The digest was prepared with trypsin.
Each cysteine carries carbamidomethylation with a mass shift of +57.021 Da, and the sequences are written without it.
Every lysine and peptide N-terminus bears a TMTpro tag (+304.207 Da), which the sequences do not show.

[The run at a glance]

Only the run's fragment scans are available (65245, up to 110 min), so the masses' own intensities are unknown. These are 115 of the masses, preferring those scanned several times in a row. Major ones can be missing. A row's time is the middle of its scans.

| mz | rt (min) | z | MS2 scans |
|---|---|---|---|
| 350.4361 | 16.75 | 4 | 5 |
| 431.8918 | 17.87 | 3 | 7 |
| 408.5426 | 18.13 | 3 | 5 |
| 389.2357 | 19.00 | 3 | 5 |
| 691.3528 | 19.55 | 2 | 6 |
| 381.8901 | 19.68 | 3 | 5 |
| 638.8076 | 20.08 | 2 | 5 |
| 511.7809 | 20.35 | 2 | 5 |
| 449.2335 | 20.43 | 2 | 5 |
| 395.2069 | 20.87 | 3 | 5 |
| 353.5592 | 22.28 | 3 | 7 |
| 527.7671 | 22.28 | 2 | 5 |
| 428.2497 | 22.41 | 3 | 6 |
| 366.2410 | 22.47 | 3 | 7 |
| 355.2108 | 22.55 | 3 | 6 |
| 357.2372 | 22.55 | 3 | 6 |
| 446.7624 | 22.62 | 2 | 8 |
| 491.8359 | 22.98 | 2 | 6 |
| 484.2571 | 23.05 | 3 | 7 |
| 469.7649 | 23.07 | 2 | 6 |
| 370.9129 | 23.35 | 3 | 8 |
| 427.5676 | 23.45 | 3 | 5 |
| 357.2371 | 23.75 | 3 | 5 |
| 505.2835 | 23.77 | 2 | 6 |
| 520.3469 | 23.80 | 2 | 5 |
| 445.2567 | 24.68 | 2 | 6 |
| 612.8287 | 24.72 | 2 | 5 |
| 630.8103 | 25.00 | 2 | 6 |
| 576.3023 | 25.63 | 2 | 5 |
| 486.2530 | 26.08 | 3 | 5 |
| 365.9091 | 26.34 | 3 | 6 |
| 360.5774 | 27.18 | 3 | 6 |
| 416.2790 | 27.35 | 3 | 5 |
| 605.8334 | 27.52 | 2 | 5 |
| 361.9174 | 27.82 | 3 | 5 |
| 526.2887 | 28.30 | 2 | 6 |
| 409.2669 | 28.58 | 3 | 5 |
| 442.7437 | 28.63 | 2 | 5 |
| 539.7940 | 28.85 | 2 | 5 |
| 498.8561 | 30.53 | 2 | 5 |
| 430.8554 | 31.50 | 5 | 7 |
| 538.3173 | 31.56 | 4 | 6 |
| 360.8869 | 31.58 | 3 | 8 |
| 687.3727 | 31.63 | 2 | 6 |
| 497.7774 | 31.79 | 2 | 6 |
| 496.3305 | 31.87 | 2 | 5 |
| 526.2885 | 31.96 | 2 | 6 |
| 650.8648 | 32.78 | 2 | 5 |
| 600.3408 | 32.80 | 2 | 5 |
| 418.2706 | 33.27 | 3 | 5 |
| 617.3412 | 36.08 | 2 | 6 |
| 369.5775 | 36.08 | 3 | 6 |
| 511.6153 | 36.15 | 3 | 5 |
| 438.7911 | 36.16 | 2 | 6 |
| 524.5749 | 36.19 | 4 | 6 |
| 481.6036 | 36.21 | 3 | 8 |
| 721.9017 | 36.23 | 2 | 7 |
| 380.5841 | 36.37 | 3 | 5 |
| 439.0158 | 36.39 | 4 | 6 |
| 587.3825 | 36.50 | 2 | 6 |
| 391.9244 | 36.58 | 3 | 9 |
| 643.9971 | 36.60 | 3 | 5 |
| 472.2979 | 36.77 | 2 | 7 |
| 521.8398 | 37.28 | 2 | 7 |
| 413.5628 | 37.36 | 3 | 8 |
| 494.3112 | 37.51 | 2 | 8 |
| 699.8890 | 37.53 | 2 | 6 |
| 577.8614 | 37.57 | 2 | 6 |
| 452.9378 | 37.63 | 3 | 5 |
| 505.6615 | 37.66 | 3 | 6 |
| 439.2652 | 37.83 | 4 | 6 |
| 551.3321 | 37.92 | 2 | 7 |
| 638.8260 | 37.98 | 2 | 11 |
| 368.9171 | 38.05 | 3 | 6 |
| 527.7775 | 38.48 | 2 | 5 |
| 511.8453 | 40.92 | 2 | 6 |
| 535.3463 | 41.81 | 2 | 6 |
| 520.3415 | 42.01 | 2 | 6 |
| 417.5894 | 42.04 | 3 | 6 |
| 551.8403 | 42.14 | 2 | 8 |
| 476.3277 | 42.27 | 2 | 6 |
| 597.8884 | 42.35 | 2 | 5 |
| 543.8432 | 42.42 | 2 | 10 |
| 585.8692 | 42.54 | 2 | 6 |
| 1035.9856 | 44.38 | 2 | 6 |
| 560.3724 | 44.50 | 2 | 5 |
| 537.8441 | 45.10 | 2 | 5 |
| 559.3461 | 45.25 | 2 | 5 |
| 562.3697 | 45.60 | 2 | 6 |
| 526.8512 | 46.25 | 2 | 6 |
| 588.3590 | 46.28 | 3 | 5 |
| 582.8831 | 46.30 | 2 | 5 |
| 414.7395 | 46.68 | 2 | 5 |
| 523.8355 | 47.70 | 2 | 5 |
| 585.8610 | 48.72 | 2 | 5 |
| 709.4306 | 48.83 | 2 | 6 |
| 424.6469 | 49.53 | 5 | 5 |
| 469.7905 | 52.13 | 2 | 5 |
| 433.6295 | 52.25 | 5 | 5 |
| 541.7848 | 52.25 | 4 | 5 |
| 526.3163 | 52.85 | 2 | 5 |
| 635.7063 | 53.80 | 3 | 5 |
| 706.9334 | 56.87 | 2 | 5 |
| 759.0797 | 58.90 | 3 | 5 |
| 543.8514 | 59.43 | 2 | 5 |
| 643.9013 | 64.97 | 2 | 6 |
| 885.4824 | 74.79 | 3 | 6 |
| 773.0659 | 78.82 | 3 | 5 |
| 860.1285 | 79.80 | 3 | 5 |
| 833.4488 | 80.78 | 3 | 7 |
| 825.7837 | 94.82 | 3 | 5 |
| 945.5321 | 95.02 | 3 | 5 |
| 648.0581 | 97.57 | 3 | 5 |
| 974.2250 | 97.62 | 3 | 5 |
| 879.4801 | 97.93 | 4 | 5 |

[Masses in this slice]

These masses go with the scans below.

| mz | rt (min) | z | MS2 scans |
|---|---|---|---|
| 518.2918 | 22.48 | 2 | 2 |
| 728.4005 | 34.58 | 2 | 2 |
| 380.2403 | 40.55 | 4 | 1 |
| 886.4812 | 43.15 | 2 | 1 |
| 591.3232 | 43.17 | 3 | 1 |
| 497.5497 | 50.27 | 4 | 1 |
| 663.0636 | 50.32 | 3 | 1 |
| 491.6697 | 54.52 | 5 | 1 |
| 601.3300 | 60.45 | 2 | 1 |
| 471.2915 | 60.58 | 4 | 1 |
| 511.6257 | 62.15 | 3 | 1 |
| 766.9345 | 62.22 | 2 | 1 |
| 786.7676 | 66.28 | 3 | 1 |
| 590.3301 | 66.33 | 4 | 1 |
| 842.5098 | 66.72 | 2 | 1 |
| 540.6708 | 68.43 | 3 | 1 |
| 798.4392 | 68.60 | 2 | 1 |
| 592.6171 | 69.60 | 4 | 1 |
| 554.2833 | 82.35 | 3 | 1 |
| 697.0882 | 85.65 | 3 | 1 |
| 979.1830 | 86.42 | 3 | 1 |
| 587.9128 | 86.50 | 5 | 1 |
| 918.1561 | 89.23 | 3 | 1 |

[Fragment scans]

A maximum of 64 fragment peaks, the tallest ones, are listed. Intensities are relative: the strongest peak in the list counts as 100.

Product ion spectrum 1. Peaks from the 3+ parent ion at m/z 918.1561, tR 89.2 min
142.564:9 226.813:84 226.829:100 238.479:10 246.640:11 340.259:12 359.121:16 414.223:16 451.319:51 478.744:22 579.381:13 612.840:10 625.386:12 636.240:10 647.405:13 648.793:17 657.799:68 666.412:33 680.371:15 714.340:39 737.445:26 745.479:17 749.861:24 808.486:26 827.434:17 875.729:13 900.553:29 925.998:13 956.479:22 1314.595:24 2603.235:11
Sequence: FNNFEENDIAVALYAASQK
How sure: 99%
Annotation:
142.564 9 unknown
226.813 84 unknown
226.829 100 unknown
238.479 10 unknown
246.640 11 unknown
340.259 12 unknown
359.121 16 internal END
414.223 16 unknown
451.319 51 y1
478.744 22 unknown
579.381 13 y2
612.840 10 unknown
625.386 12 unknown
636.240 10 unknown
647.405 13 unknown
648.793 17 unknown
657.799 68 unknown
666.412 33 y3
680.371 15 b3
714.340 39 unknown
737.445 26 y4
745.479 17 unknown
749.861 24 unknown
808.486 26 y5
827.434 17 b4
875.729 13 unknown
900.553 29 unknown
925.998 13 unknown
956.479 22 b5
1314.595 24 b8
2603.235 11 unknown

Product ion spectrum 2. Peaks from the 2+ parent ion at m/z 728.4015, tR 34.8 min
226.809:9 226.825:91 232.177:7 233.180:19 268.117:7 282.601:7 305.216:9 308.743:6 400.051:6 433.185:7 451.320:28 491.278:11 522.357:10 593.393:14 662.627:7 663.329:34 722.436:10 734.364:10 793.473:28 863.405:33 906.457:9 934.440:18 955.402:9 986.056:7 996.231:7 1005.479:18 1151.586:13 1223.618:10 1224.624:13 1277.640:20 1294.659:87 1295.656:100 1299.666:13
Sequence: GEGDAEAAK
How sure: 99%
Annotation:
226.809 9 unknown
226.825 91 unknown
232.177 7 unknown
233.180 19 unknown
268.117 7 unknown
282.601 7 unknown
305.216 9 tag ion
308.743 6 unknown
400.051 6 unknown
433.185 7 unknown
451.320 28 y1
491.278 11 b2
522.357 10 y2
593.393 14 y3
662.627 7 unknown
663.329 34 b4
722.436 10 y4
734.364 10 b5
793.473 28 y5
863.405 33 b6
906.457 9 unknown
934.440 18 b7
955.402 9 unknown
986.056 7 unknown
996.231 7 unknown
1005.479 18 b8
1151.586 13 unknown
1223.618 10 unknown
1224.624 13 unknown
1277.640 20 unknown
1294.659 87 unknown
1295.656 100 unknown
1299.666 13 unknown

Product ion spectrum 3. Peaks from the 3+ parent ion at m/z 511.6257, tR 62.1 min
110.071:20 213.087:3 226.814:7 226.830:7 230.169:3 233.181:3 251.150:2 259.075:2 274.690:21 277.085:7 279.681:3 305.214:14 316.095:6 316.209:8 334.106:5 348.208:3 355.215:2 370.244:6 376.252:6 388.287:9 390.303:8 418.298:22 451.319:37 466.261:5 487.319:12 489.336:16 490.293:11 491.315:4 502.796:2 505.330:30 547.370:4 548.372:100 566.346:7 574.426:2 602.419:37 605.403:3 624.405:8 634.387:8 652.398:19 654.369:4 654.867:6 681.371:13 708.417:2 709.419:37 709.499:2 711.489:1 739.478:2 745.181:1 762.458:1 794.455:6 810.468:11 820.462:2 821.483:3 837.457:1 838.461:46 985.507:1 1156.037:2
Sequence: ISFGEM(+15.99)PK
How sure: 99%
Annotation:
110.071 20 unknown
213.087 3 unknown
226.814 7 unknown
226.830 7 unknown
230.169 3 unknown
233.181 3 unknown
251.150 2 unknown
259.075 2 internal EM(+15.99)-H2O
274.690 21 y2 2+
277.085 7 internal EM(+15.99)
279.681 3 unknown
305.214 14 tag ion
316.095 6 internal GEM(+15.99)-H2O
316.209 8 y3-CH4SO 2+
334.106 5 internal GEM(+15.99)
348.208 3 y3 2+
355.215 2 unknown
370.244 6 unknown
376.252 6 unknown
388.287 9 unknown
390.303 8 a1
418.298 22 b1
451.319 37 y1
466.261 5 unknown
487.319 12 b2-H2O
489.336 16 unknown
490.293 11 precursor-CH4SO 3+
491.315 4 unknown
502.796 2 unknown
505.330 30 b2
547.370 4 unknown
548.372 100 y2
566.346 7 unknown
574.426 2 unknown
602.419 37 unknown
605.403 3 unknown
624.405 8 a3
634.387 8 b3-H2O
652.398 19 b3
654.369 4 unknown
654.867 6 unknown
681.371 13 unknown
708.417 2 unknown
709.419 37 b4
709.499 2 unknown
711.489 1 unknown
739.478 2 unknown
745.181 1 unknown
762.458 1 unknown
794.455 6 unknown
810.468 11 a5
820.462 2 unknown
821.483 3 unknown
837.457 1 unknown
838.461 46 b5
985.507 1 unknown
1156.037 2 unknown

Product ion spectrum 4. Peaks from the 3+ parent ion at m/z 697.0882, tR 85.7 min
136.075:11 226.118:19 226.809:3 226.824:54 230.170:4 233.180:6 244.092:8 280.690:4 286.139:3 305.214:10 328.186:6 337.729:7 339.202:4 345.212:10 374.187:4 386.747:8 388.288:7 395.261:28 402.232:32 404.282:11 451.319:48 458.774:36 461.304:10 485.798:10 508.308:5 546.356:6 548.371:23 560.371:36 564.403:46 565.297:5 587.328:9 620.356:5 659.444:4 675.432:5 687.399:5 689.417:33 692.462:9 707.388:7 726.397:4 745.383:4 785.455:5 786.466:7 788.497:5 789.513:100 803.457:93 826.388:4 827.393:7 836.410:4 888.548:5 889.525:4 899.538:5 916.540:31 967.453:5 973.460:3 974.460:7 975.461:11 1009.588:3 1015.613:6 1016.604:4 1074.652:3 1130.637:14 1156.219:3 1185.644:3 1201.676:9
Sequence: VGVENLVN(+0.98)AVPQLK
How sure: 99%
Annotation:
136.075 11 unknown
226.118 19 internal PQ
226.809 3 unknown
226.824 54 unknown
230.170 4 unknown
233.180 6 unknown
244.092 8 internal EN
280.690 4 unknown
286.139 3 internal GVE
305.214 10 tag ion
328.186 6 internal LVN(+0.98)
337.729 7 unknown
339.202 4 internal PQL
345.212 10 unknown
374.187 4 unknown
386.747 8 y4-NH3 2+
388.288 7 unknown
395.261 28 y4 2+
402.232 32 unknown
404.282 11 b1
451.319 48 y1
458.774 36 unknown
461.304 10 b2
485.798 10 unknown
508.308 5 unknown
546.356 6 unknown
548.371 23 unknown
560.371 36 b3
564.403 46 y2
565.297 5 unknown
587.328 9 unknown
620.356 5 unknown
659.444 4 unknown
675.432 5 y3-NH3
687.399 5 unknown
689.417 33 b4
692.462 9 y3
707.388 7 unknown
726.397 4 unknown
745.383 4 unknown
785.455 5 unknown
786.466 7 unknown
788.497 5 unknown
789.513 100 y4
803.457 93 b5
826.388 4 unknown
827.393 7 unknown
836.410 4 unknown
888.548 5 a6
889.525 4 unknown
899.538 5 unknown
916.540 31 b6
967.453 5 unknown
973.460 3 unknown
974.460 7 unknown
975.461 11 unknown
1009.588 3 unknown
1015.613 6 b7
1016.604 4 unknown
1074.652 3 y7
1130.637 14 b8
1156.219 3 unknown
1185.644 3 unknown
1201.676 9 b9

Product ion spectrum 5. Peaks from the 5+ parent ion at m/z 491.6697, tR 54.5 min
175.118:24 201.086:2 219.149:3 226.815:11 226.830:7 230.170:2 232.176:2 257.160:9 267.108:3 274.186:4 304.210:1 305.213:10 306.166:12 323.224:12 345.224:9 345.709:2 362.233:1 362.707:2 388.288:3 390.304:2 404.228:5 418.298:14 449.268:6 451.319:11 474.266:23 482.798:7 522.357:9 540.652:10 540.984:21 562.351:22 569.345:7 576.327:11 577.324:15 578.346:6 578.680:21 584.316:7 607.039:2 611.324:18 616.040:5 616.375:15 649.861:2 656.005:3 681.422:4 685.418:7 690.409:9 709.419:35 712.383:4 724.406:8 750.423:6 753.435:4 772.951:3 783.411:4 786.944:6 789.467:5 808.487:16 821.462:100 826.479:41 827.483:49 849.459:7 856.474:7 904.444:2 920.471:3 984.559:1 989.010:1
Sequence: LASEMKHEHAQYFVR
How sure: 90%
Annotation:
175.118 24 y1
201.086 2 unknown
219.149 3 unknown
226.815 11 unknown
226.830 7 unknown
230.170 2 unknown
232.176 2 unknown
257.160 9 y2-NH3
267.108 3 unknown
274.186 4 y2
304.210 1 unknown
305.213 10 tag ion
306.166 12 unknown
323.224 12 unknown
345.224 9 unknown
345.709 2 unknown
362.233 1 unknown
362.707 2 unknown
388.288 3 unknown
390.304 2 a1
404.228 5 y3-NH3
418.298 14 b1
449.268 6 unknown
451.319 11 unknown
474.266 23 unknown
482.798 7 unknown
522.357 9 unknown
540.652 10 unknown
540.984 21 unknown
562.351 22 unknown
569.345 7 unknown
576.327 11 unknown
577.324 15 unknown
578.346 6 unknown
578.680 21 unknown
584.316 7 y4
607.039 2 unknown
611.324 18 unknown
616.040 5 unknown
616.375 15 unknown
649.861 2 unknown
656.005 3 y13 3+
681.422 4 unknown
685.418 7 unknown
690.409 9 unknown
709.419 35 unknown
712.383 4 y5
724.406 8 unknown
750.423 6 unknown
753.435 4 unknown
772.951 3 unknown
783.411 4 y6
786.944 6 unknown
789.467 5 unknown
808.487 16 unknown
821.462 100 unknown
826.479 41 unknown
827.483 49 unknown
849.459 7 unknown
856.474 7 unknown
904.444 2 unknown
920.471 3 y7
984.559 1 unknown
989.010 1 unknown

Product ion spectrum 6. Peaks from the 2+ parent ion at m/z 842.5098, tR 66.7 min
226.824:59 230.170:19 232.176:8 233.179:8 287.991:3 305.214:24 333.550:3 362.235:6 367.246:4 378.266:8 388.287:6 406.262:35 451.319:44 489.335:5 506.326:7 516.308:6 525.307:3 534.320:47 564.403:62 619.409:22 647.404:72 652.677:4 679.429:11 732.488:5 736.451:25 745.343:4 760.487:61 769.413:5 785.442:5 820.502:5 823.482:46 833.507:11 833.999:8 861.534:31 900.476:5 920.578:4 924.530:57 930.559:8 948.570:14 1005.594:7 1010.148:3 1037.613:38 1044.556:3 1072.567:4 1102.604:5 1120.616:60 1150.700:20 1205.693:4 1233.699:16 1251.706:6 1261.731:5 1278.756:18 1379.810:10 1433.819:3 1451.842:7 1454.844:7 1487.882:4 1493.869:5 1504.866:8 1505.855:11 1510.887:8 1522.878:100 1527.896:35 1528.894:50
Sequence: TQLLTSGDLK
How sure: 99%
Annotation:
226.824 59 unknown
230.170 19 unknown
232.176 8 unknown
233.179 8 unknown
287.991 3 unknown
305.214 24 tag ion
333.550 3 unknown
362.235 6 unknown
367.246 4 unknown
378.266 8 a1
388.287 6 unknown
406.262 35 b1
451.319 44 y1
489.335 5 unknown
506.326 7 a2
516.308 6 b2-H2O
525.307 3 unknown
534.320 47 b2
564.403 62 y2
619.409 22 a3
647.404 72 b3
652.677 4 unknown
679.429 11 y3
732.488 5 a4
736.451 25 y4
745.343 4 unknown
760.487 61 b4
769.413 5 unknown
785.442 5 unknown
820.502 5 unknown
823.482 46 y5
833.507 11 precursor-H2O 2+
833.999 8 precursor-NH3 2+
861.534 31 b5
900.476 5 unknown
920.578 4 a6
924.530 57 y6
930.559 8 b6-H2O
948.570 14 b6
1005.594 7 b7
1010.148 3 unknown
1037.613 38 y7
1044.556 3 unknown
1072.567 4 unknown
1102.604 5 b8-H2O
1120.616 60 b8
1150.700 20 y8
1205.693 4 unknown
1233.699 16 b9
1251.706 6 unknown
1261.731 5 y9-NH3
1278.756 18 y9
1379.810 10 unknown
1433.819 3 unknown
1451.842 7 unknown
1454.844 7 unknown
1487.882 4 unknown
1493.869 5 unknown
1504.866 8 unknown
1505.855 11 unknown
1510.887 8 unknown
1522.878 100 unknown
1527.896 35 unknown
1528.894 50 unknown

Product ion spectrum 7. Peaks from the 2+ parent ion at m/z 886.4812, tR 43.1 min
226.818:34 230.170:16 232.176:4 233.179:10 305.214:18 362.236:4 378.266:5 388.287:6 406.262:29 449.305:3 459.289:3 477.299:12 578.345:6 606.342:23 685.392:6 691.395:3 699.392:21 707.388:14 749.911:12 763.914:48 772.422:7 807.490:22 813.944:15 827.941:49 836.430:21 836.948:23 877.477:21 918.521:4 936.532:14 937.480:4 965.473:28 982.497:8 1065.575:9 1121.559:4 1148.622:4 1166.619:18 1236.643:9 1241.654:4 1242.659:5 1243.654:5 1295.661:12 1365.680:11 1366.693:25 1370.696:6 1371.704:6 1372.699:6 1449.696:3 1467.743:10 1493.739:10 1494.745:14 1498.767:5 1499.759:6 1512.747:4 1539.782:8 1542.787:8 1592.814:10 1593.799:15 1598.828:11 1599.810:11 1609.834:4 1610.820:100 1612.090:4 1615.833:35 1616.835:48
Sequence: TAETEEKEQV
How sure: 99%
Annotation:
226.818 34 unknown
230.170 16 unknown
232.176 4 unknown
233.179 10 unknown
305.214 18 tag ion
362.236 4 unknown
378.266 5 a1
388.287 6 unknown
406.262 29 b1
449.305 3 a2
459.289 3 b2-H2O
477.299 12 b2
578.345 6 a3
606.342 23 b3
685.392 6 unknown
691.395 3 internal EEK
699.392 21 b7 2+
707.388 14 b4
749.911 12 unknown
763.914 48 b8 2+
772.422 7 unknown
807.490 22 y4
813.944 15 unknown
827.941 49 b9 2+
836.430 21 b5
836.948 23 unknown
877.477 21 precursor-H2O 2+
918.521 4 y5-H2O
936.532 14 y5
937.480 4 a6
965.473 28 b6
982.497 8 unknown
1065.575 9 y6
1121.559 4 unknown
1148.622 4 unknown
1166.619 18 y7
1236.643 9 unknown
1241.654 4 unknown
1242.659 5 unknown
1243.654 5 unknown
1295.661 12 y8
1365.680 11 unknown
1366.693 25 y9
1370.696 6 unknown
1371.704 6 unknown
1372.699 6 unknown
1449.696 3 unknown
1467.743 10 unknown
1493.739 10 unknown
1494.745 14 unknown
1498.767 5 unknown
1499.759 6 unknown
1512.747 4 unknown
1539.782 8 unknown
1542.787 8 unknown
1592.814 10 unknown
1593.799 15 unknown
1598.828 11 unknown
1599.810 11 unknown
1609.834 4 unknown
1610.820 100 unknown
1612.090 4 unknown
1615.833 35 unknown
1616.835 48 unknown

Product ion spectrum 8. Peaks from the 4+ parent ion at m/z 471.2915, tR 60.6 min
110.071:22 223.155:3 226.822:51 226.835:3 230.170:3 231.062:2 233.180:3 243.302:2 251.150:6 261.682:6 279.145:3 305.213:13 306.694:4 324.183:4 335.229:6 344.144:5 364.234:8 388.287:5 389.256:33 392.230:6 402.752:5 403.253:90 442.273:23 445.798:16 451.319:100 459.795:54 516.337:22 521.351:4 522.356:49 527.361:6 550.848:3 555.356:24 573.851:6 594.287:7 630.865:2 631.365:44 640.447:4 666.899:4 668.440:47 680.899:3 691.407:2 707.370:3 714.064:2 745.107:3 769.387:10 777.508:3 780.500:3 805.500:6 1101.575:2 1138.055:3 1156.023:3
Sequence: HIIHLIN(+0.98)DVAK
How sure: 99%
Annotation:
110.071 22 immonium H
223.155 3 internal IH-CO
226.822 51 unknown
226.835 3 unknown
230.170 3 unknown
231.062 2 internal N(+0.98)D
233.180 3 unknown
243.302 2 unknown
251.150 6 internal IH
261.682 6 y2 2+
279.145 3 unknown
305.213 13 tag ion
306.694 4 unknown
324.183 4 unknown
335.229 6 unknown
344.144 5 internal IN(+0.98)D
364.234 8 internal IIH
388.287 5 unknown
389.256 33 unknown
392.230 6 unknown
402.752 5 unknown
403.253 90 b4 2+
442.273 23 b1
445.798 16 unknown
451.319 100 y1
459.795 54 b5 2+
516.337 22 b6 2+
521.351 4 unknown
522.356 49 y2
527.361 6 a2
550.848 3 unknown
555.356 24 b2
573.851 6 b7 2+
594.287 7 unknown
630.865 2 unknown
631.365 44 b8 2+
640.447 4 a3
666.899 4 unknown
668.440 47 b3
680.899 3 b9 2+
691.407 2 unknown
707.370 3 unknown
714.064 2 unknown
745.107 3 unknown
769.387 10 unknown
777.508 3 a4
780.500 3 unknown
805.500 6 b4
1101.575 2 unknown
1138.055 3 unknown
1156.023 3 unknown

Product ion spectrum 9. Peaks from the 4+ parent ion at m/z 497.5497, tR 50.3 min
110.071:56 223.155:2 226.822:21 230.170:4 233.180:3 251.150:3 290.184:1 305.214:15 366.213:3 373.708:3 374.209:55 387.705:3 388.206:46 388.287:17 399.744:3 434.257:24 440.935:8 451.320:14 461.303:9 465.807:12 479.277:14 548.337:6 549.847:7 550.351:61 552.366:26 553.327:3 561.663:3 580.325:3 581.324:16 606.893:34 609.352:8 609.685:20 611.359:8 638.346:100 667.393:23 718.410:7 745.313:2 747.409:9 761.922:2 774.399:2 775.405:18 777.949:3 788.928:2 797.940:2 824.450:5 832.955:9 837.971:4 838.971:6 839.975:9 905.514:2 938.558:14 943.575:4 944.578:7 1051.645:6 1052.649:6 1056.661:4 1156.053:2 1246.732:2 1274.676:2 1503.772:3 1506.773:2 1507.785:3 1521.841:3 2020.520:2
Sequence: EFGHIKDTK
How sure: 99%
Annotation:
110.071 56 immonium H
223.155 2 internal HI-CO
226.822 21 unknown
230.170 4 unknown
233.180 3 unknown
251.150 3 internal HI
290.184 1 unknown
305.214 15 tag ion
366.213 3 unknown
373.708 3 unknown
374.209 55 unknown
387.705 3 unknown
388.206 46 b4 2+
388.287 17 unknown
399.744 3 unknown
434.257 24 b1
440.935 8 b6 3+
451.320 14 y1
461.303 9 unknown
465.807 12 unknown
479.277 14 b7 3+
548.337 6 internal KD
549.847 7 unknown
550.351 61 y4 2+
552.366 26 y2
553.327 3 a2
561.663 3 unknown
580.325 3 unknown
581.324 16 b2
606.893 34 y5 2+
609.352 8 unknown
609.685 20 unknown
611.359 8 unknown
638.346 100 b3
667.393 23 y3
718.410 7 b7 2+
745.313 2 unknown
747.409 9 a4
761.922 2 unknown
774.399 2 unknown
775.405 18 b4
777.949 3 unknown
788.928 2 unknown
797.940 2 unknown
824.450 5 unknown
832.955 9 unknown
837.971 4 unknown
838.971 6 unknown
839.975 9 unknown
905.514 2 unknown
938.558 14 unknown
943.575 4 unknown
944.578 7 unknown
1051.645 6 unknown
1052.649 6 unknown
1056.661 4 unknown
1156.053 2 unknown
1246.732 2 unknown
1274.676 2 unknown
1503.772 3 unknown
1506.773 2 unknown
1507.785 3 unknown
1521.841 3 unknown
2020.520 2 unknown

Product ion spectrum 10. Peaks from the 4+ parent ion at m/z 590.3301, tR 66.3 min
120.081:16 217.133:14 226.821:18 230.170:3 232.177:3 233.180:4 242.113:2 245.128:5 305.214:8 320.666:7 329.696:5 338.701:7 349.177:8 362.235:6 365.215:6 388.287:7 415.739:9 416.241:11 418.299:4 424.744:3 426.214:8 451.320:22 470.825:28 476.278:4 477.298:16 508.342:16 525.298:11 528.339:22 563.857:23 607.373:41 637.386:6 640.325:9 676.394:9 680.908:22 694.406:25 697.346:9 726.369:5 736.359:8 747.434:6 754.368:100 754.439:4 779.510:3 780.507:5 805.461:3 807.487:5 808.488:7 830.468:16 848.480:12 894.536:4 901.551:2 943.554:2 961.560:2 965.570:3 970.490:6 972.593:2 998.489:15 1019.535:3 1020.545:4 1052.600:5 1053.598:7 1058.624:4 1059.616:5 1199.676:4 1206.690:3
Sequence: GYDGGPFFSADGKK
How sure: 98%
Annotation:
120.081 16 immonium F
217.133 14 internal PF-CO
226.821 18 unknown
230.170 3 unknown
232.177 3 unknown
233.180 4 unknown
242.113 2 unknown
245.128 5 internal PF
305.214 8 tag ion
320.666 7 unknown
329.696 5 unknown
338.701 7 unknown
349.177 8 unknown
362.235 6 b1
365.215 6 unknown
388.287 7 unknown
415.739 9 unknown
416.241 11 unknown
418.299 4 unknown
424.744 3 unknown
426.214 8 unknown
451.320 22 y1
470.825 28 y3 2+
476.278 4 unknown
477.298 16 unknown
508.342 16 unknown
525.298 11 b2
528.339 22 y4 2+
563.857 23 y5 2+
607.373 41 y6 2+
637.386 6 unknown
640.325 9 b3
676.394 9 internal ADGK
680.908 22 y7 2+
694.406 25 unknown
697.346 9 b4
726.369 5 a5
736.359 8 b5-H2O
747.434 6 unknown
754.368 100 b5
754.439 4 y8 2+
779.510 3 unknown
780.507 5 unknown
805.461 3 unknown
807.487 5 unknown
808.488 7 unknown
830.468 16 unknown
848.480 12 unknown
894.536 4 unknown
901.551 2 unknown
943.554 2 unknown
961.560 2 unknown
965.570 3 unknown
970.490 6 a7
972.593 2 unknown
998.489 15 b7
1019.535 3 unknown
1020.545 4 unknown
1052.600 5 unknown
1053.598 7 unknown
1058.624 4 unknown
1059.616 5 unknown
1199.676 4 unknown
1206.690 3 unknown

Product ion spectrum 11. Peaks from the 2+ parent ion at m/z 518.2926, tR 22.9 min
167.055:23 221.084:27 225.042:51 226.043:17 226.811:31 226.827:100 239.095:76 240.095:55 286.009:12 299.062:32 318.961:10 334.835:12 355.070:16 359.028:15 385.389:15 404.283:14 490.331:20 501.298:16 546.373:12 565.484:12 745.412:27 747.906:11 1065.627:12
Sequence: unassigned

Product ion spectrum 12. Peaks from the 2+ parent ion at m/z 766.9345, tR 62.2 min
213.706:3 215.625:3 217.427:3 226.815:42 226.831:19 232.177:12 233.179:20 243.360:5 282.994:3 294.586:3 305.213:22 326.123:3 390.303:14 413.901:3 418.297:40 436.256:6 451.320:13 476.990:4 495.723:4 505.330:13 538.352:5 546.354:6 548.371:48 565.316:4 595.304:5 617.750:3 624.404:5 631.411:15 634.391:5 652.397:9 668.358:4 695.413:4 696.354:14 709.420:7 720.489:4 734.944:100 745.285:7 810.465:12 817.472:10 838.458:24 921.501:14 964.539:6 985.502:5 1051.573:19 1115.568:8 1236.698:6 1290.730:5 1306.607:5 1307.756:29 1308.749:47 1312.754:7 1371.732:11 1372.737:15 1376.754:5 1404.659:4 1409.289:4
The same neutral mass as scan 3, in a different charge state and at about the same time. The peaks in common include that scan's b1, b2, b3, b4, b5, y1 and y2.
Sequence: ISFGEM(+15.99)PK
How sure: 99%
Annotation:
213.706 3 unknown
215.625 3 unknown
217.427 3 unknown
226.815 42 unknown
226.831 19 unknown
232.177 12 unknown
233.179 20 unknown
243.360 5 unknown
282.994 3 unknown
294.586 3 unknown
305.213 22 tag ion
326.123 3 unknown
390.303 14 a1
413.901 3 unknown
418.297 40 b1
436.256 6 unknown
451.320 13 y1
476.990 4 unknown
495.723 4 unknown
505.330 13 b2
538.352 5 unknown
546.354 6 unknown
548.371 48 y2
565.316 4 unknown
595.304 5 unknown
617.750 3 unknown
624.404 5 a3
631.411 15 y3-CH4SO
634.391 5 b3-H2O
652.397 9 b3
668.358 4 unknown
695.413 4 y3
696.354 14 unknown
709.420 7 b4
720.489 4 unknown
734.944 100 unknown
745.285 7 unknown
810.465 12 a5
817.472 10 y5-CH4SO
838.458 24 b5
921.501 14 b6-CH4SO
964.539 6 y6-CH4SO
985.502 5 b6
1051.573 19 y7-CH4SO
1115.568 8 y7
1236.698 6 unknown
1290.730 5 unknown
1306.607 5 unknown
1307.756 29 unknown
1308.749 47 unknown
1312.754 7 unknown
1371.732 11 unknown
1372.737 15 unknown
1376.754 5 unknown
1404.659 4 unknown
1409.289 4 unknown

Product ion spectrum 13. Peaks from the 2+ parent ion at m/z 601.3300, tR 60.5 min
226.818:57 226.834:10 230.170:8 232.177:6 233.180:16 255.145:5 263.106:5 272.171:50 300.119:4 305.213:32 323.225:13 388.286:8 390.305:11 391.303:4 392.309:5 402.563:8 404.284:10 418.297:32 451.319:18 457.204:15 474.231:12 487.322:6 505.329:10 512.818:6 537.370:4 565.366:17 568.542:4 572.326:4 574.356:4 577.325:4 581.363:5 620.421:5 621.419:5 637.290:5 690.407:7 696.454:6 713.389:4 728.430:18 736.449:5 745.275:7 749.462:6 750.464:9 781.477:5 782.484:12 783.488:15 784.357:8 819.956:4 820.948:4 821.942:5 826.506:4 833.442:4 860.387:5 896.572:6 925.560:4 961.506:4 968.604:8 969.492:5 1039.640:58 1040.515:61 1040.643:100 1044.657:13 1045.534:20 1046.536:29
Sequence: IFYPSDR
How sure: 80%
Annotation:
226.818 57 unknown
226.834 10 unknown
230.170 8 unknown
232.177 6 unknown
233.180 16 unknown
255.145 5 unknown
263.106 5 unknown
272.171 50 unknown
300.119 4 unknown
305.213 32 tag ion
323.225 13 unknown
388.286 8 unknown
390.305 11 a1
391.303 4 unknown
392.309 5 unknown
402.563 8 unknown
404.284 10 unknown
418.297 32 b1
451.319 18 unknown
457.204 15 y4-NH3
474.231 12 y4
487.322 6 unknown
505.329 10 unknown
512.818 6 unknown
537.370 4 a2
565.366 17 b2
568.542 4 unknown
572.326 4 unknown
574.356 4 unknown
577.325 4 unknown
581.363 5 unknown
620.421 5 unknown
621.419 5 unknown
637.290 5 y5
690.407 7 unknown
696.454 6 unknown
713.389 4 unknown
728.430 18 b3
736.449 5 unknown
745.275 7 unknown
749.462 6 unknown
750.464 9 unknown
781.477 5 unknown
782.484 12 unknown
783.488 15 unknown
784.357 8 y6
819.956 4 unknown
820.948 4 unknown
821.942 5 unknown
826.506 4 unknown
833.442 4 unknown
860.387 5 unknown
896.572 6 unknown
925.560 4 unknown
961.506 4 unknown
968.604 8 unknown
969.492 5 unknown
1039.640 58 unknown
1040.515 61 unknown
1040.643 100 unknown
1044.657 13 unknown
1045.534 20 unknown
1046.536 29 unknown

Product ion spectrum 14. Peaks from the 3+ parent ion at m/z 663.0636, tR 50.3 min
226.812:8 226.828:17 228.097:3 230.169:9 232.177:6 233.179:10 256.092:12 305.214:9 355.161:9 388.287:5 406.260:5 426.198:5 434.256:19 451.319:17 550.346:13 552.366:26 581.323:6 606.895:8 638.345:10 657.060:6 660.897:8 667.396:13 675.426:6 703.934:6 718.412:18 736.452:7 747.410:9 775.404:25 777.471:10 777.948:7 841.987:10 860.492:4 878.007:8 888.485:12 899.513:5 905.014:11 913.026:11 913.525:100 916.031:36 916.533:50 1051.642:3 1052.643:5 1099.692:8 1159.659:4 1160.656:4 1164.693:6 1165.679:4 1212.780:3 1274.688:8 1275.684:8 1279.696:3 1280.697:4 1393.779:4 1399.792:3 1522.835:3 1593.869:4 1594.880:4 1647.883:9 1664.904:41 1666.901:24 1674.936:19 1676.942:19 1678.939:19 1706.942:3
Same neutral mass as scan 9, in a different charge state and at about the same time. The peaks in common include scan 9's b3, b4, b7 2+, y1, y2, y3, y4 2+ and y5 2+.
Sequence: EFGHIKDTK
How sure: 99%
Annotation:
226.812 8 unknown
226.828 17 unknown
228.097 3 unknown
230.169 9 unknown
232.177 6 unknown
233.179 10 unknown
256.092 12 unknown
305.214 9 tag ion
355.161 9 unknown
388.287 5 unknown
406.260 5 a1
426.198 5 unknown
434.256 19 b1
451.319 17 y1
550.346 13 y4 2+
552.366 26 y2
581.323 6 b2
606.895 8 y5 2+
638.345 10 b3
657.060 6 precursor-H2O 3+
660.897 8 b6 2+
667.396 13 y3
675.426 6 y6 2+
703.934 6 y7 2+
718.412 18 b7 2+
736.452 7 unknown
747.410 9 a4
775.404 25 b4
777.471 10 y8 2+
777.948 7 unknown
841.987 10 unknown
860.492 4 a5
878.007 8 unknown
888.485 12 b5
899.513 5 unknown
905.014 11 unknown
913.026 11 unknown
913.525 100 unknown
916.031 36 unknown
916.533 50 unknown
1051.642 3 unknown
1052.643 5 unknown
1099.692 8 y4
1159.659 4 unknown
1160.656 4 unknown
1164.693 6 unknown
1165.679 4 unknown
1212.780 3 y5
1274.688 8 unknown
1275.684 8 unknown
1279.696 3 unknown
1280.697 4 unknown
1393.779 4 unknown
1399.792 3 unknown
1522.835 3 unknown
1593.869 4 unknown
1594.880 4 unknown
1647.883 9 unknown
1664.904 41 unknown
1666.901 24 unknown
1674.936 19 unknown
1676.942 19 unknown
1678.939 19 unknown
1706.942 3 unknown

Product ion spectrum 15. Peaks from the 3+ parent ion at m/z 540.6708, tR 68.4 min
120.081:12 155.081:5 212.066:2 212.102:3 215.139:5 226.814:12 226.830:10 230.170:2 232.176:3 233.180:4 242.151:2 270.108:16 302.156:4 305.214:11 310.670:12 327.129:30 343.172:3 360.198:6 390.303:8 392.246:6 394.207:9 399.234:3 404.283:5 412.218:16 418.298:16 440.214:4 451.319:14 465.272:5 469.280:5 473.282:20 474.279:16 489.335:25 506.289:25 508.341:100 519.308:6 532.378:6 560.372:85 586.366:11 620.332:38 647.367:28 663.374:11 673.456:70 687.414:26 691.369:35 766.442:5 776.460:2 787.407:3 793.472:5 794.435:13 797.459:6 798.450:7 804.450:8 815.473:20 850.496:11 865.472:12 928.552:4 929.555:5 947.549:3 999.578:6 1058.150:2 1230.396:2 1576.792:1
Sequence: IAAIPGDGIGK
How sure: 99%
Annotation:
120.081 12 unknown
155.081 5 internal PG
212.066 2 unknown
212.102 3 unknown
215.139 5 unknown
226.814 12 unknown
226.830 10 unknown
230.170 2 unknown
232.176 3 unknown
233.180 4 unknown
242.151 2 unknown
270.108 16 internal PGD
302.156 4 unknown
305.214 11 tag ion
310.670 12 unknown
327.129 30 internal PGDG
343.172 3 unknown
360.198 6 unknown
390.303 8 a1
392.246 6 unknown
394.207 9 unknown
399.234 3 unknown
404.283 5 unknown
412.218 16 unknown
418.298 16 b1
440.214 4 internal PGDGI
451.319 14 y1
465.272 5 y7-H2O 2+
469.280 5 unknown
473.282 20 unknown
474.279 16 y7 2+
489.335 25 b2
506.289 25 unknown
508.341 100 y2
519.308 6 unknown
532.378 6 a3
560.372 85 b3
586.366 11 unknown
620.332 38 unknown
647.367 28 unknown
663.374 11 unknown
673.456 70 b4
687.414 26 unknown
691.369 35 unknown
766.442 5 unknown
776.460 2 unknown
787.407 3 unknown
793.472 5 y5
794.435 13 unknown
797.459 6 unknown
798.450 7 unknown
804.450 8 unknown
815.473 20 unknown
850.496 11 y6
865.472 12 unknown
928.552 4 unknown
929.555 5 unknown
947.549 3 y7
999.578 6 b8
1058.150 2 unknown
1230.396 2 unknown
1576.792 1 unknown
Probable co-eluting peptide: SNNALQTIINAR [z=3] - 360.198 (y3); 473.282 (y4); 506.289 (b2); 586.366 (y5); 620.332 (b3); 687.414 (y6); 691.369 (b4); 804.450 (b5); 815.473 (y7); 928.552 (y8)

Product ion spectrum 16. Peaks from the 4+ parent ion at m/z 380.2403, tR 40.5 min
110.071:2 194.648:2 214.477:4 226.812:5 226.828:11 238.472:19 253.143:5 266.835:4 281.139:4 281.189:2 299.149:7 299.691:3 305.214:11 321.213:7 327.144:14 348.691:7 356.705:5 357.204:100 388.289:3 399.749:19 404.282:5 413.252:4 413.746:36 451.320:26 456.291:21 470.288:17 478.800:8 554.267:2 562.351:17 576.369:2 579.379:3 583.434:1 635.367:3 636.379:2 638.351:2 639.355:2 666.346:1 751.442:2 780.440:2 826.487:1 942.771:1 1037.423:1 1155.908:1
Sequence: HRDLLQK
How sure: 90%
Annotation:
110.071 2 immonium H
194.648 2 unknown
214.477 4 unknown
226.812 5 unknown
226.828 11 unknown
238.472 19 b3 3+
253.143 5 unknown
266.835 4 unknown
281.139 4 unknown
281.189 2 unknown
299.149 7 unknown
299.691 3 b2 2+
305.214 11 tag ion
321.213 7 unknown
327.144 14 unknown
348.691 7 b3-NH3 2+
356.705 5 unknown
357.204 100 b3 2+
388.289 3 unknown
399.749 19 unknown
404.282 5 unknown
413.252 4 unknown
413.746 36 b4 2+
451.320 26 y1
456.291 21 unknown
470.288 17 b5 2+
478.800 8 unknown
554.267 2 unknown
562.351 17 y2-NH3
576.369 2 unknown
579.379 3 y2
583.434 1 unknown
635.367 3 unknown
636.379 2 unknown
638.351 2 unknown
639.355 2 unknown
666.346 1 unknown
751.442 2 unknown
780.440 2 unknown
826.487 1 b4
942.771 1 unknown
1037.423 1 unknown
1155.908 1 unknown

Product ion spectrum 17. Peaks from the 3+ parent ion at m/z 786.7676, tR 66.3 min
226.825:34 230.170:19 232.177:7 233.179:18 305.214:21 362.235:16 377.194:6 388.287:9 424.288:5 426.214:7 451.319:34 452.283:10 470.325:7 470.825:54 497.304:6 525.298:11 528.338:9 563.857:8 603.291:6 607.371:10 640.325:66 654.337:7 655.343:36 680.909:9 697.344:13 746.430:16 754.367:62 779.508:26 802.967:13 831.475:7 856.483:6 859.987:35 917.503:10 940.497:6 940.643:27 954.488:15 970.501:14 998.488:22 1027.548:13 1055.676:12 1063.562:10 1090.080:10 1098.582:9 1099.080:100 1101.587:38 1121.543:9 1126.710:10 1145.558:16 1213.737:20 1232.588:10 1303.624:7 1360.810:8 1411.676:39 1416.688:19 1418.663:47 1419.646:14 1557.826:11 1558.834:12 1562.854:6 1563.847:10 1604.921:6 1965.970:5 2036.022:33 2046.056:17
Same neutral mass as scan 10, at another charge and at about the same time. Recurring here: scan 10's b5, b7, y1, y3 2+, y4 2+, y5 2+, y6 2+ and y7 2+.
Sequence: GYDGGPFFSADGKK
How sure: 99%
Annotation:
226.825 34 unknown
230.170 19 unknown
232.177 7 unknown
233.179 18 unknown
305.214 21 tag ion
362.235 16 b1
377.194 6 unknown
388.287 9 unknown
424.288 5 unknown
426.214 7 unknown
451.319 34 y1
452.283 10 unknown
470.325 7 unknown
470.825 54 y3 2+
497.304 6 a2
525.298 11 b2
528.338 9 y4 2+
563.857 8 y5 2+
603.291 6 unknown
607.371 10 y6 2+
640.325 66 b3
654.337 7 unknown
655.343 36 unknown
680.909 9 y7 2+
697.344 13 b4
746.430 16 unknown
754.367 62 b5
779.508 26 unknown
802.967 13 y9 2+
831.475 7 y10 2+
856.483 6 unknown
859.987 35 y11 2+
917.503 10 y12 2+
940.497 6 unknown
940.643 27 y3
954.488 15 b13 2+
970.501 14 unknown
998.488 22 b7
1027.548 13 unknown
1055.676 12 y4
1063.562 10 unknown
1090.080 10 unknown
1098.582 9 unknown
1099.080 100 unknown
1101.587 38 unknown
1121.543 9 unknown
1126.710 10 y5
1145.558 16 b8
1213.737 20 y6
1232.588 10 b9
1303.624 7 b10
1360.810 8 y7
1411.676 39 unknown
1416.688 19 unknown
1418.663 47 b11
1419.646 14 unknown
1557.826 11 unknown
1558.834 12 unknown
1562.854 6 unknown
1563.847 10 unknown
1604.921 6 y9
1965.970 5 unknown
2036.022 33 unknown
2046.056 17 unknown
Probable co-eluting peptide: FYIQNPEMAR [z=2] - 377.194 (y3); 603.291 (y5); 856.483 (b4); 1121.543 (y9)

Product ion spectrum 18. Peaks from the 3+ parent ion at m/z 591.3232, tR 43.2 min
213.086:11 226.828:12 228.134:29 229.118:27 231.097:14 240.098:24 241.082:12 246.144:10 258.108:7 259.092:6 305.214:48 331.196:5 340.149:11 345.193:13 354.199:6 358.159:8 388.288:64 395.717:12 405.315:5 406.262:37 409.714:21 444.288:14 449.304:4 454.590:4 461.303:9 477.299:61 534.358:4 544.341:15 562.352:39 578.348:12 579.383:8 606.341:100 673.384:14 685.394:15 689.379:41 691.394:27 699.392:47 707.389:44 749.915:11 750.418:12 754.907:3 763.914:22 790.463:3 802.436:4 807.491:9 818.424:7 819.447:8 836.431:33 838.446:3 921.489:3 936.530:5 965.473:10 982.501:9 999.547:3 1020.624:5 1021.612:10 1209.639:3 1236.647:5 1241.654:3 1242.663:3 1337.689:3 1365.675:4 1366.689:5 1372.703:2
The same neutral mass as scan 7, at another charge and at about the same time. Shared peaks include scan 7's b4, b5, b6, b7 2+, b8 2+, y4, y5 and y9.
Sequence: TAETEEKEQV
How sure: 99%
Annotation:
213.086 11 internal ET-H2O
226.828 12 unknown
228.134 29 y2-H2O
229.118 27 y2-NH3
231.097 14 internal ET
240.098 24 internal EQ-H2O
241.082 12 internal EE-H2O
246.144 10 y2
258.108 7 internal EQ
259.092 6 internal EE
305.214 48 tag ion
331.196 5 unknown
340.149 11 unknown
345.193 13 unknown
354.199 6 unknown
358.159 8 y3-NH3
388.288 64 unknown
395.717 12 unknown
405.315 5 unknown
406.262 37 b1
409.714 21 unknown
444.288 14 unknown
449.304 4 a2
454.590 4 unknown
461.303 9 unknown
477.299 61 b2
534.358 4 internal EK-CO
544.341 15 internal EK-H2O
562.352 39 internal EK
578.348 12 a3
579.383 8 unknown
606.341 100 b3
673.384 14 internal EEK-H2O
685.394 15 unknown
689.379 41 b4-H2O
691.394 27 internal EEK
699.392 47 b7 2+
707.389 44 b4
749.915 11 unknown
750.418 12 unknown
754.907 3 b8-H2O 2+
763.914 22 b8 2+
790.463 3 y4-NH3
802.436 4 unknown
807.491 9 y4
818.424 7 b5-H2O
819.447 8 internal EKEQ
836.431 33 b5
838.446 3 unknown
921.489 3 unknown
936.530 5 y5
965.473 10 b6
982.501 9 unknown
999.547 3 unknown
1020.624 5 unknown
1021.612 10 unknown
1209.639 3 unknown
1236.647 5 unknown
1241.654 3 unknown
1242.663 3 unknown
1337.689 3 unknown
1365.675 4 unknown
1366.689 5 y9
1372.703 2 unknown

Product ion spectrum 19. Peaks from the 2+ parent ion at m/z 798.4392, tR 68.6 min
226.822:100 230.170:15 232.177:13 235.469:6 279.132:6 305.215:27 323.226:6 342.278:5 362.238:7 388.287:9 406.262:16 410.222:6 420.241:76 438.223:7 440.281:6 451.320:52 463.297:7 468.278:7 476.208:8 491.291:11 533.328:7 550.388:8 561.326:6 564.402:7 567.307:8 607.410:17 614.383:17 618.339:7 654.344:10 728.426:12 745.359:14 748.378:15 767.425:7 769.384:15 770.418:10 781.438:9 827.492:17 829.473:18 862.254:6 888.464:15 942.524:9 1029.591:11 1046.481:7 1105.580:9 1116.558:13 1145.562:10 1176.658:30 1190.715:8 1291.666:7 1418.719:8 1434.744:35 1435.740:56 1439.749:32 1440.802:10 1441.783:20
Sequence: WYDGYGVK
How sure: 99%
Annotation:
226.822 100 unknown
230.170 15 unknown
232.177 13 unknown
235.469 6 unknown
279.132 6 unknown
305.215 27 tag ion
323.226 6 unknown
342.278 5 unknown
362.238 7 unknown
388.287 9 unknown
406.262 16 unknown
410.222 6 unknown
420.241 76 unknown
438.223 7 unknown
440.281 6 unknown
451.320 52 y1
463.297 7 a1
468.278 7 unknown
476.208 8 unknown
491.291 11 b1
533.328 7 unknown
550.388 8 y2
561.326 6 unknown
564.402 7 unknown
567.307 8 unknown
607.410 17 y3
614.383 17 unknown
618.339 7 unknown
654.344 10 unknown
728.426 12 unknown
745.359 14 unknown
748.378 15 unknown
767.425 7 unknown
769.384 15 b3
770.418 10 unknown
781.438 9 unknown
827.492 17 y5
829.473 18 unknown
862.254 6 unknown
888.464 15 unknown
942.524 9 y6
1029.591 11 unknown
1046.481 7 b6
1105.580 9 y7
1116.558 13 unknown
1145.562 10 b7
1176.658 30 unknown
1190.715 8 unknown
1291.666 7 unknown
1418.719 8 unknown
1434.744 35 unknown
1435.740 56 unknown
1439.749 32 unknown
1440.802 10 unknown
1441.783 20 unknown

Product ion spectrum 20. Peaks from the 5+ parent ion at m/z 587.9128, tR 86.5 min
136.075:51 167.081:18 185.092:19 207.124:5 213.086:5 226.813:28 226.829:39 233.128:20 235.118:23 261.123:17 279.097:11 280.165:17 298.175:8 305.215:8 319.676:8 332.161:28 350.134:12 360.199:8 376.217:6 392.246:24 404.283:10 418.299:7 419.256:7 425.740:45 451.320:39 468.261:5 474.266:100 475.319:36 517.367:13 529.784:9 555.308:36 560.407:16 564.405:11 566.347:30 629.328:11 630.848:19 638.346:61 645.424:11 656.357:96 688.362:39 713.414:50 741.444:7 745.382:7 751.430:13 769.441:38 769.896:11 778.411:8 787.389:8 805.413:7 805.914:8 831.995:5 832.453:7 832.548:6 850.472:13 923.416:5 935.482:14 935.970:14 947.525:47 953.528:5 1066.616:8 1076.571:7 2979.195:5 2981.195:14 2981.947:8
Sequence: SYTLPSLPYAYDALEPHFDK
How sure: 99%
Annotation:
136.075 51 immonium Y
167.081 18 internal PS-H2O
185.092 19 internal PS
207.124 5 internal PH-CO
213.086 5 unknown
226.813 28 unknown
226.829 39 unknown
233.128 20 internal PY-CO
235.118 23 internal PH
261.123 17 internal PY
279.097 11 internal YD
280.165 17 internal LPS-H2O
298.175 8 internal LPS
305.215 8 tag ion
319.676 8 unknown
332.161 28 internal PYA
350.134 12 internal AYD
360.199 8 unknown
376.217 6 unknown
392.246 24 b1
404.283 10 unknown
418.299 7 unknown
419.256 7 unknown
425.740 45 y4 2+
451.320 39 y1
468.261 5 unknown
474.266 100 y5 2+
475.319 36 unknown
517.367 13 unknown
529.784 9 y6-H2O 2+
555.308 36 b2
560.407 16 unknown
564.405 11 unknown
566.347 30 y2
629.328 11 internal PSLPYA
630.848 19 y8 2+
638.346 61 b3-H2O
645.424 11 unknown
656.357 96 b3
688.362 39 y9 2+
713.414 50 y3
741.444 7 a4
745.382 7 unknown
751.430 13 b4-H2O
769.441 38 b4
769.896 11 y10 2+
778.411 8 unknown
787.389 8 unknown
805.413 7 y11 2+
805.914 8 y11 2+ iso1
831.995 5 unknown
832.453 7 unknown
832.548 6 unknown
850.472 13 y4
923.416 5 unknown
935.482 14 unknown
935.970 14 unknown
947.525 47 y5
953.528 5 b6
1066.616 8 b7
1076.571 7 y6
2979.195 5 unknown
2981.195 14 unknown
2981.947 8 unknown

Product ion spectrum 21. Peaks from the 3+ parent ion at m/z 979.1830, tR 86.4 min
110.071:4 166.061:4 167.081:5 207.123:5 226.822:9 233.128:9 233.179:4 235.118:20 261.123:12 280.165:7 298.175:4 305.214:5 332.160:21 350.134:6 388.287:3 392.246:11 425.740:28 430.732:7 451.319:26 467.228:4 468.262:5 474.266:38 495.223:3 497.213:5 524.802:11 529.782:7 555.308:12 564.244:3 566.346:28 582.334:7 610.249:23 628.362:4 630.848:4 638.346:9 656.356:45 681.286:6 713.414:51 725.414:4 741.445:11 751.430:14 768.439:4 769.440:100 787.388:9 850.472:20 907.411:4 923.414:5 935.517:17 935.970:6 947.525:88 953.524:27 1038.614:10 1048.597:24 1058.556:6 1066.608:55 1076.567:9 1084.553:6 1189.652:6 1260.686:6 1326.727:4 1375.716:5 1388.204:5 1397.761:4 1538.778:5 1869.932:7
The same neutral mass as scan 20, at another charge and at about the same time. Recurring here: that scan's y2, y3, y4, y4 2+, y5, y5 2+, y6 and y8 2+.
Sequence: SYTLPSLPYAYDALEPHFDK
How sure: 99%
Annotation:
110.071 4 immonium H
166.061 4 unknown
167.081 5 unknown
207.123 5 internal PH-CO
226.822 9 unknown
233.128 9 internal PY-CO
233.179 4 unknown
235.118 20 internal PH
261.123 12 internal PY
280.165 7 internal LPS-H2O
298.175 4 internal LPS
305.214 5 tag ion
332.160 21 internal PYA
350.134 6 internal AYD
388.287 3 unknown
392.246 11 b1
425.740 28 y4 2+
430.732 7 unknown
451.319 26 y1
467.228 4 unknown
468.262 5 unknown
474.266 38 y5 2+
495.223 3 internal PYAY
497.213 5 internal PHFD
524.802 11 unknown
529.782 7 y6-H2O 2+
555.308 12 b2
564.244 3 unknown
566.346 28 y2
582.334 7 unknown
610.249 23 internal PYAYD
628.362 4 a3
630.848 4 y8 2+
638.346 9 b3-H2O
656.356 45 b3
681.286 6 internal PYAYDA
713.414 51 y3
725.414 4 unknown
741.445 11 a4
751.430 14 b4-H2O
768.439 4 unknown
769.440 100 b4
787.388 9 unknown
850.472 20 y4
907.411 4 unknown
923.414 5 unknown
935.517 17 b6-H2O
935.970 6 unknown
947.525 88 y5
953.524 27 b6
1038.614 10 a7
1048.597 24 b7-H2O
1058.556 6 y6-H2O
1066.608 55 b7
1076.567 9 y6
1084.553 6 unknown
1189.652 6 y7
1260.686 6 y8
1326.727 4 b9
1375.716 5 y9
1388.204 5 unknown
1397.761 4 b10
1538.778 5 y10
1869.932 7 y13

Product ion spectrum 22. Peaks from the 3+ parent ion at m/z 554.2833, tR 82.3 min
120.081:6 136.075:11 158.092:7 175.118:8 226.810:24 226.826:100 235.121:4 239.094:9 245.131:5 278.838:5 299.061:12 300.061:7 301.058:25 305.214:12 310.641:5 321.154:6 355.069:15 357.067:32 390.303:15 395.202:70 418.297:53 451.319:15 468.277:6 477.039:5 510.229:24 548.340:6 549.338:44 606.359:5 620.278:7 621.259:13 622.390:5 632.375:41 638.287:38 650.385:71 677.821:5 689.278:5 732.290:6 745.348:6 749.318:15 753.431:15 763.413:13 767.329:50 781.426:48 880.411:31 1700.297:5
Sequence: LMTMLEQDGYR
How sure: 99%
Annotation:
120.081 6 unknown
136.075 11 immonium Y
158.092 7 y1-NH3
175.118 8 y1
226.810 24 unknown
226.826 100 unknown
235.121 4 unknown
239.094 9 unknown
245.131 5 internal ML
278.838 5 unknown
299.061 12 unknown
300.061 7 unknown
301.058 25 unknown
305.214 12 tag ion
310.641 5 y5-H2O 2+
321.154 6 y2-NH3
355.069 15 unknown
357.067 32 unknown
390.303 15 a1
395.202 70 y3
418.297 53 b1
451.319 15 unknown
468.277 6 unknown
477.039 5 unknown
510.229 24 y4
548.340 6 unknown
549.338 44 b2
606.359 5 unknown
620.278 7 y5-H2O
621.259 13 y5-NH3
622.390 5 a3
632.375 41 b3-H2O
638.287 38 y5
650.385 71 b3
677.821 5 unknown
689.278 5 unknown
732.290 6 unknown
745.348 6 unknown
749.318 15 y6-H2O
753.431 15 a4
763.413 13 b4-H2O
767.329 50 y6
781.426 48 b4
880.411 31 y7
1700.297 5 unknown

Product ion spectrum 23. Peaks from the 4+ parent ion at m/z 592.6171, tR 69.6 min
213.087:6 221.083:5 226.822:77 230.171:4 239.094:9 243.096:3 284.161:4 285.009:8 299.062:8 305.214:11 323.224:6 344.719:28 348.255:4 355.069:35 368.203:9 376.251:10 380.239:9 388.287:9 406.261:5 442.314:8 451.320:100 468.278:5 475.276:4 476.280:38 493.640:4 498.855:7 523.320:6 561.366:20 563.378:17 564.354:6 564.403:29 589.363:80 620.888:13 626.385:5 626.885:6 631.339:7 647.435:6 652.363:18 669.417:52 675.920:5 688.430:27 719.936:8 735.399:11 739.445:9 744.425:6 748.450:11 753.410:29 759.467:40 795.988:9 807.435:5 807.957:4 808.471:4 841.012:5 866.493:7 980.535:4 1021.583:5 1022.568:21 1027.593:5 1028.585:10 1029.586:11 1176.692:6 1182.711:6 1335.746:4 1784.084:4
Sequence: GNIVALGTPDELKK
How sure: 99%
Annotation:
213.087 6 internal PD
221.083 5 unknown
226.822 77 unknown
230.171 4 unknown
239.094 9 unknown
243.096 3 unknown
284.161 4 unknown
285.009 8 unknown
299.062 8 unknown
305.214 11 tag ion
323.224 6 unknown
344.719 28 unknown
348.255 4 unknown
355.069 35 unknown
368.203 9 unknown
376.251 10 unknown
380.239 9 unknown
388.287 9 unknown
406.261 5 unknown
442.314 8 y2 2+
451.320 100 y1
468.278 5 unknown
475.276 4 unknown
476.280 38 b2
493.640 4 unknown
498.855 7 y3 2+
523.320 6 unknown
561.366 20 a3
563.378 17 y4 2+
564.354 6 unknown
564.403 29 unknown
589.363 80 b3
620.888 13 y5 2+
626.385 5 unknown
626.885 6 unknown
631.339 7 unknown
647.435 6 unknown
652.363 18 unknown
669.417 52 y6 2+
675.920 5 unknown
688.430 27 b4
719.936 8 y7 2+
735.399 11 unknown
739.445 9 y8-H2O 2+
744.425 6 unknown
748.450 11 y8 2+
753.410 29 unknown
759.467 40 b5
795.988 9 y9-H2O 2+
807.435 5 unknown
807.957 4 unknown
808.471 4 unknown
841.012 5 unknown
866.493 7 unknown
980.535 4 unknown
1021.583 5 unknown
1022.568 21 unknown
1027.593 5 unknown
1028.585 10 unknown
1029.586 11 unknown
1176.692 6 unknown
1182.711 6 unknown
1335.746 4 unknown
1784.084 4 unknown

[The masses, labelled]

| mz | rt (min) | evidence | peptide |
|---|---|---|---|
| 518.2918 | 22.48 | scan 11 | unknown |
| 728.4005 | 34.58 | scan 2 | GEGDAEAAK |
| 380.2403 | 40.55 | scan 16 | HRDLLQK |
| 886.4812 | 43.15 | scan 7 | TAETEEKEQV |
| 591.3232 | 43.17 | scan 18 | TAETEEKEQV |
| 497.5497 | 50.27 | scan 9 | EFGHIKDTK |
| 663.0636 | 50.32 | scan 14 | EFGHIKDTK |
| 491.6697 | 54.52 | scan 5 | LASEMKHEHAQYFVR |
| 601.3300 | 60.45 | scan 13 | IFYPSDR (uncertain) |
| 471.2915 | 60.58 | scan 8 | HIIHLIN(+0.98)DVAK |
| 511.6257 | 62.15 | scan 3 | ISFGEM(+15.99)PK |
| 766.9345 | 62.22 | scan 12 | ISFGEM(+15.99)PK |
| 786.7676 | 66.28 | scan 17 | GYDGGPFFSADGKK |
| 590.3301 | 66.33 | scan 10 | GYDGGPFFSADGKK |
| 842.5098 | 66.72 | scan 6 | TQLLTSGDLK |
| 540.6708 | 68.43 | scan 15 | IAAIPGDGIGK |
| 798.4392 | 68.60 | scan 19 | WYDGYGVK |
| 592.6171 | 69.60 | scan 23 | GNIVALGTPDELKK |
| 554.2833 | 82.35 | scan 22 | LMTMLEQDGYR |
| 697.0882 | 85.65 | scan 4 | VGVENLVN(+0.98)AVPQLK |
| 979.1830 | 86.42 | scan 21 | SYTLPSLPYAYDALEPHFDK |
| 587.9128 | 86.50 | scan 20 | SYTLPSLPYAYDALEPHFDK |
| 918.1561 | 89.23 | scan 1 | FNNFEENDIAVALYAASQK |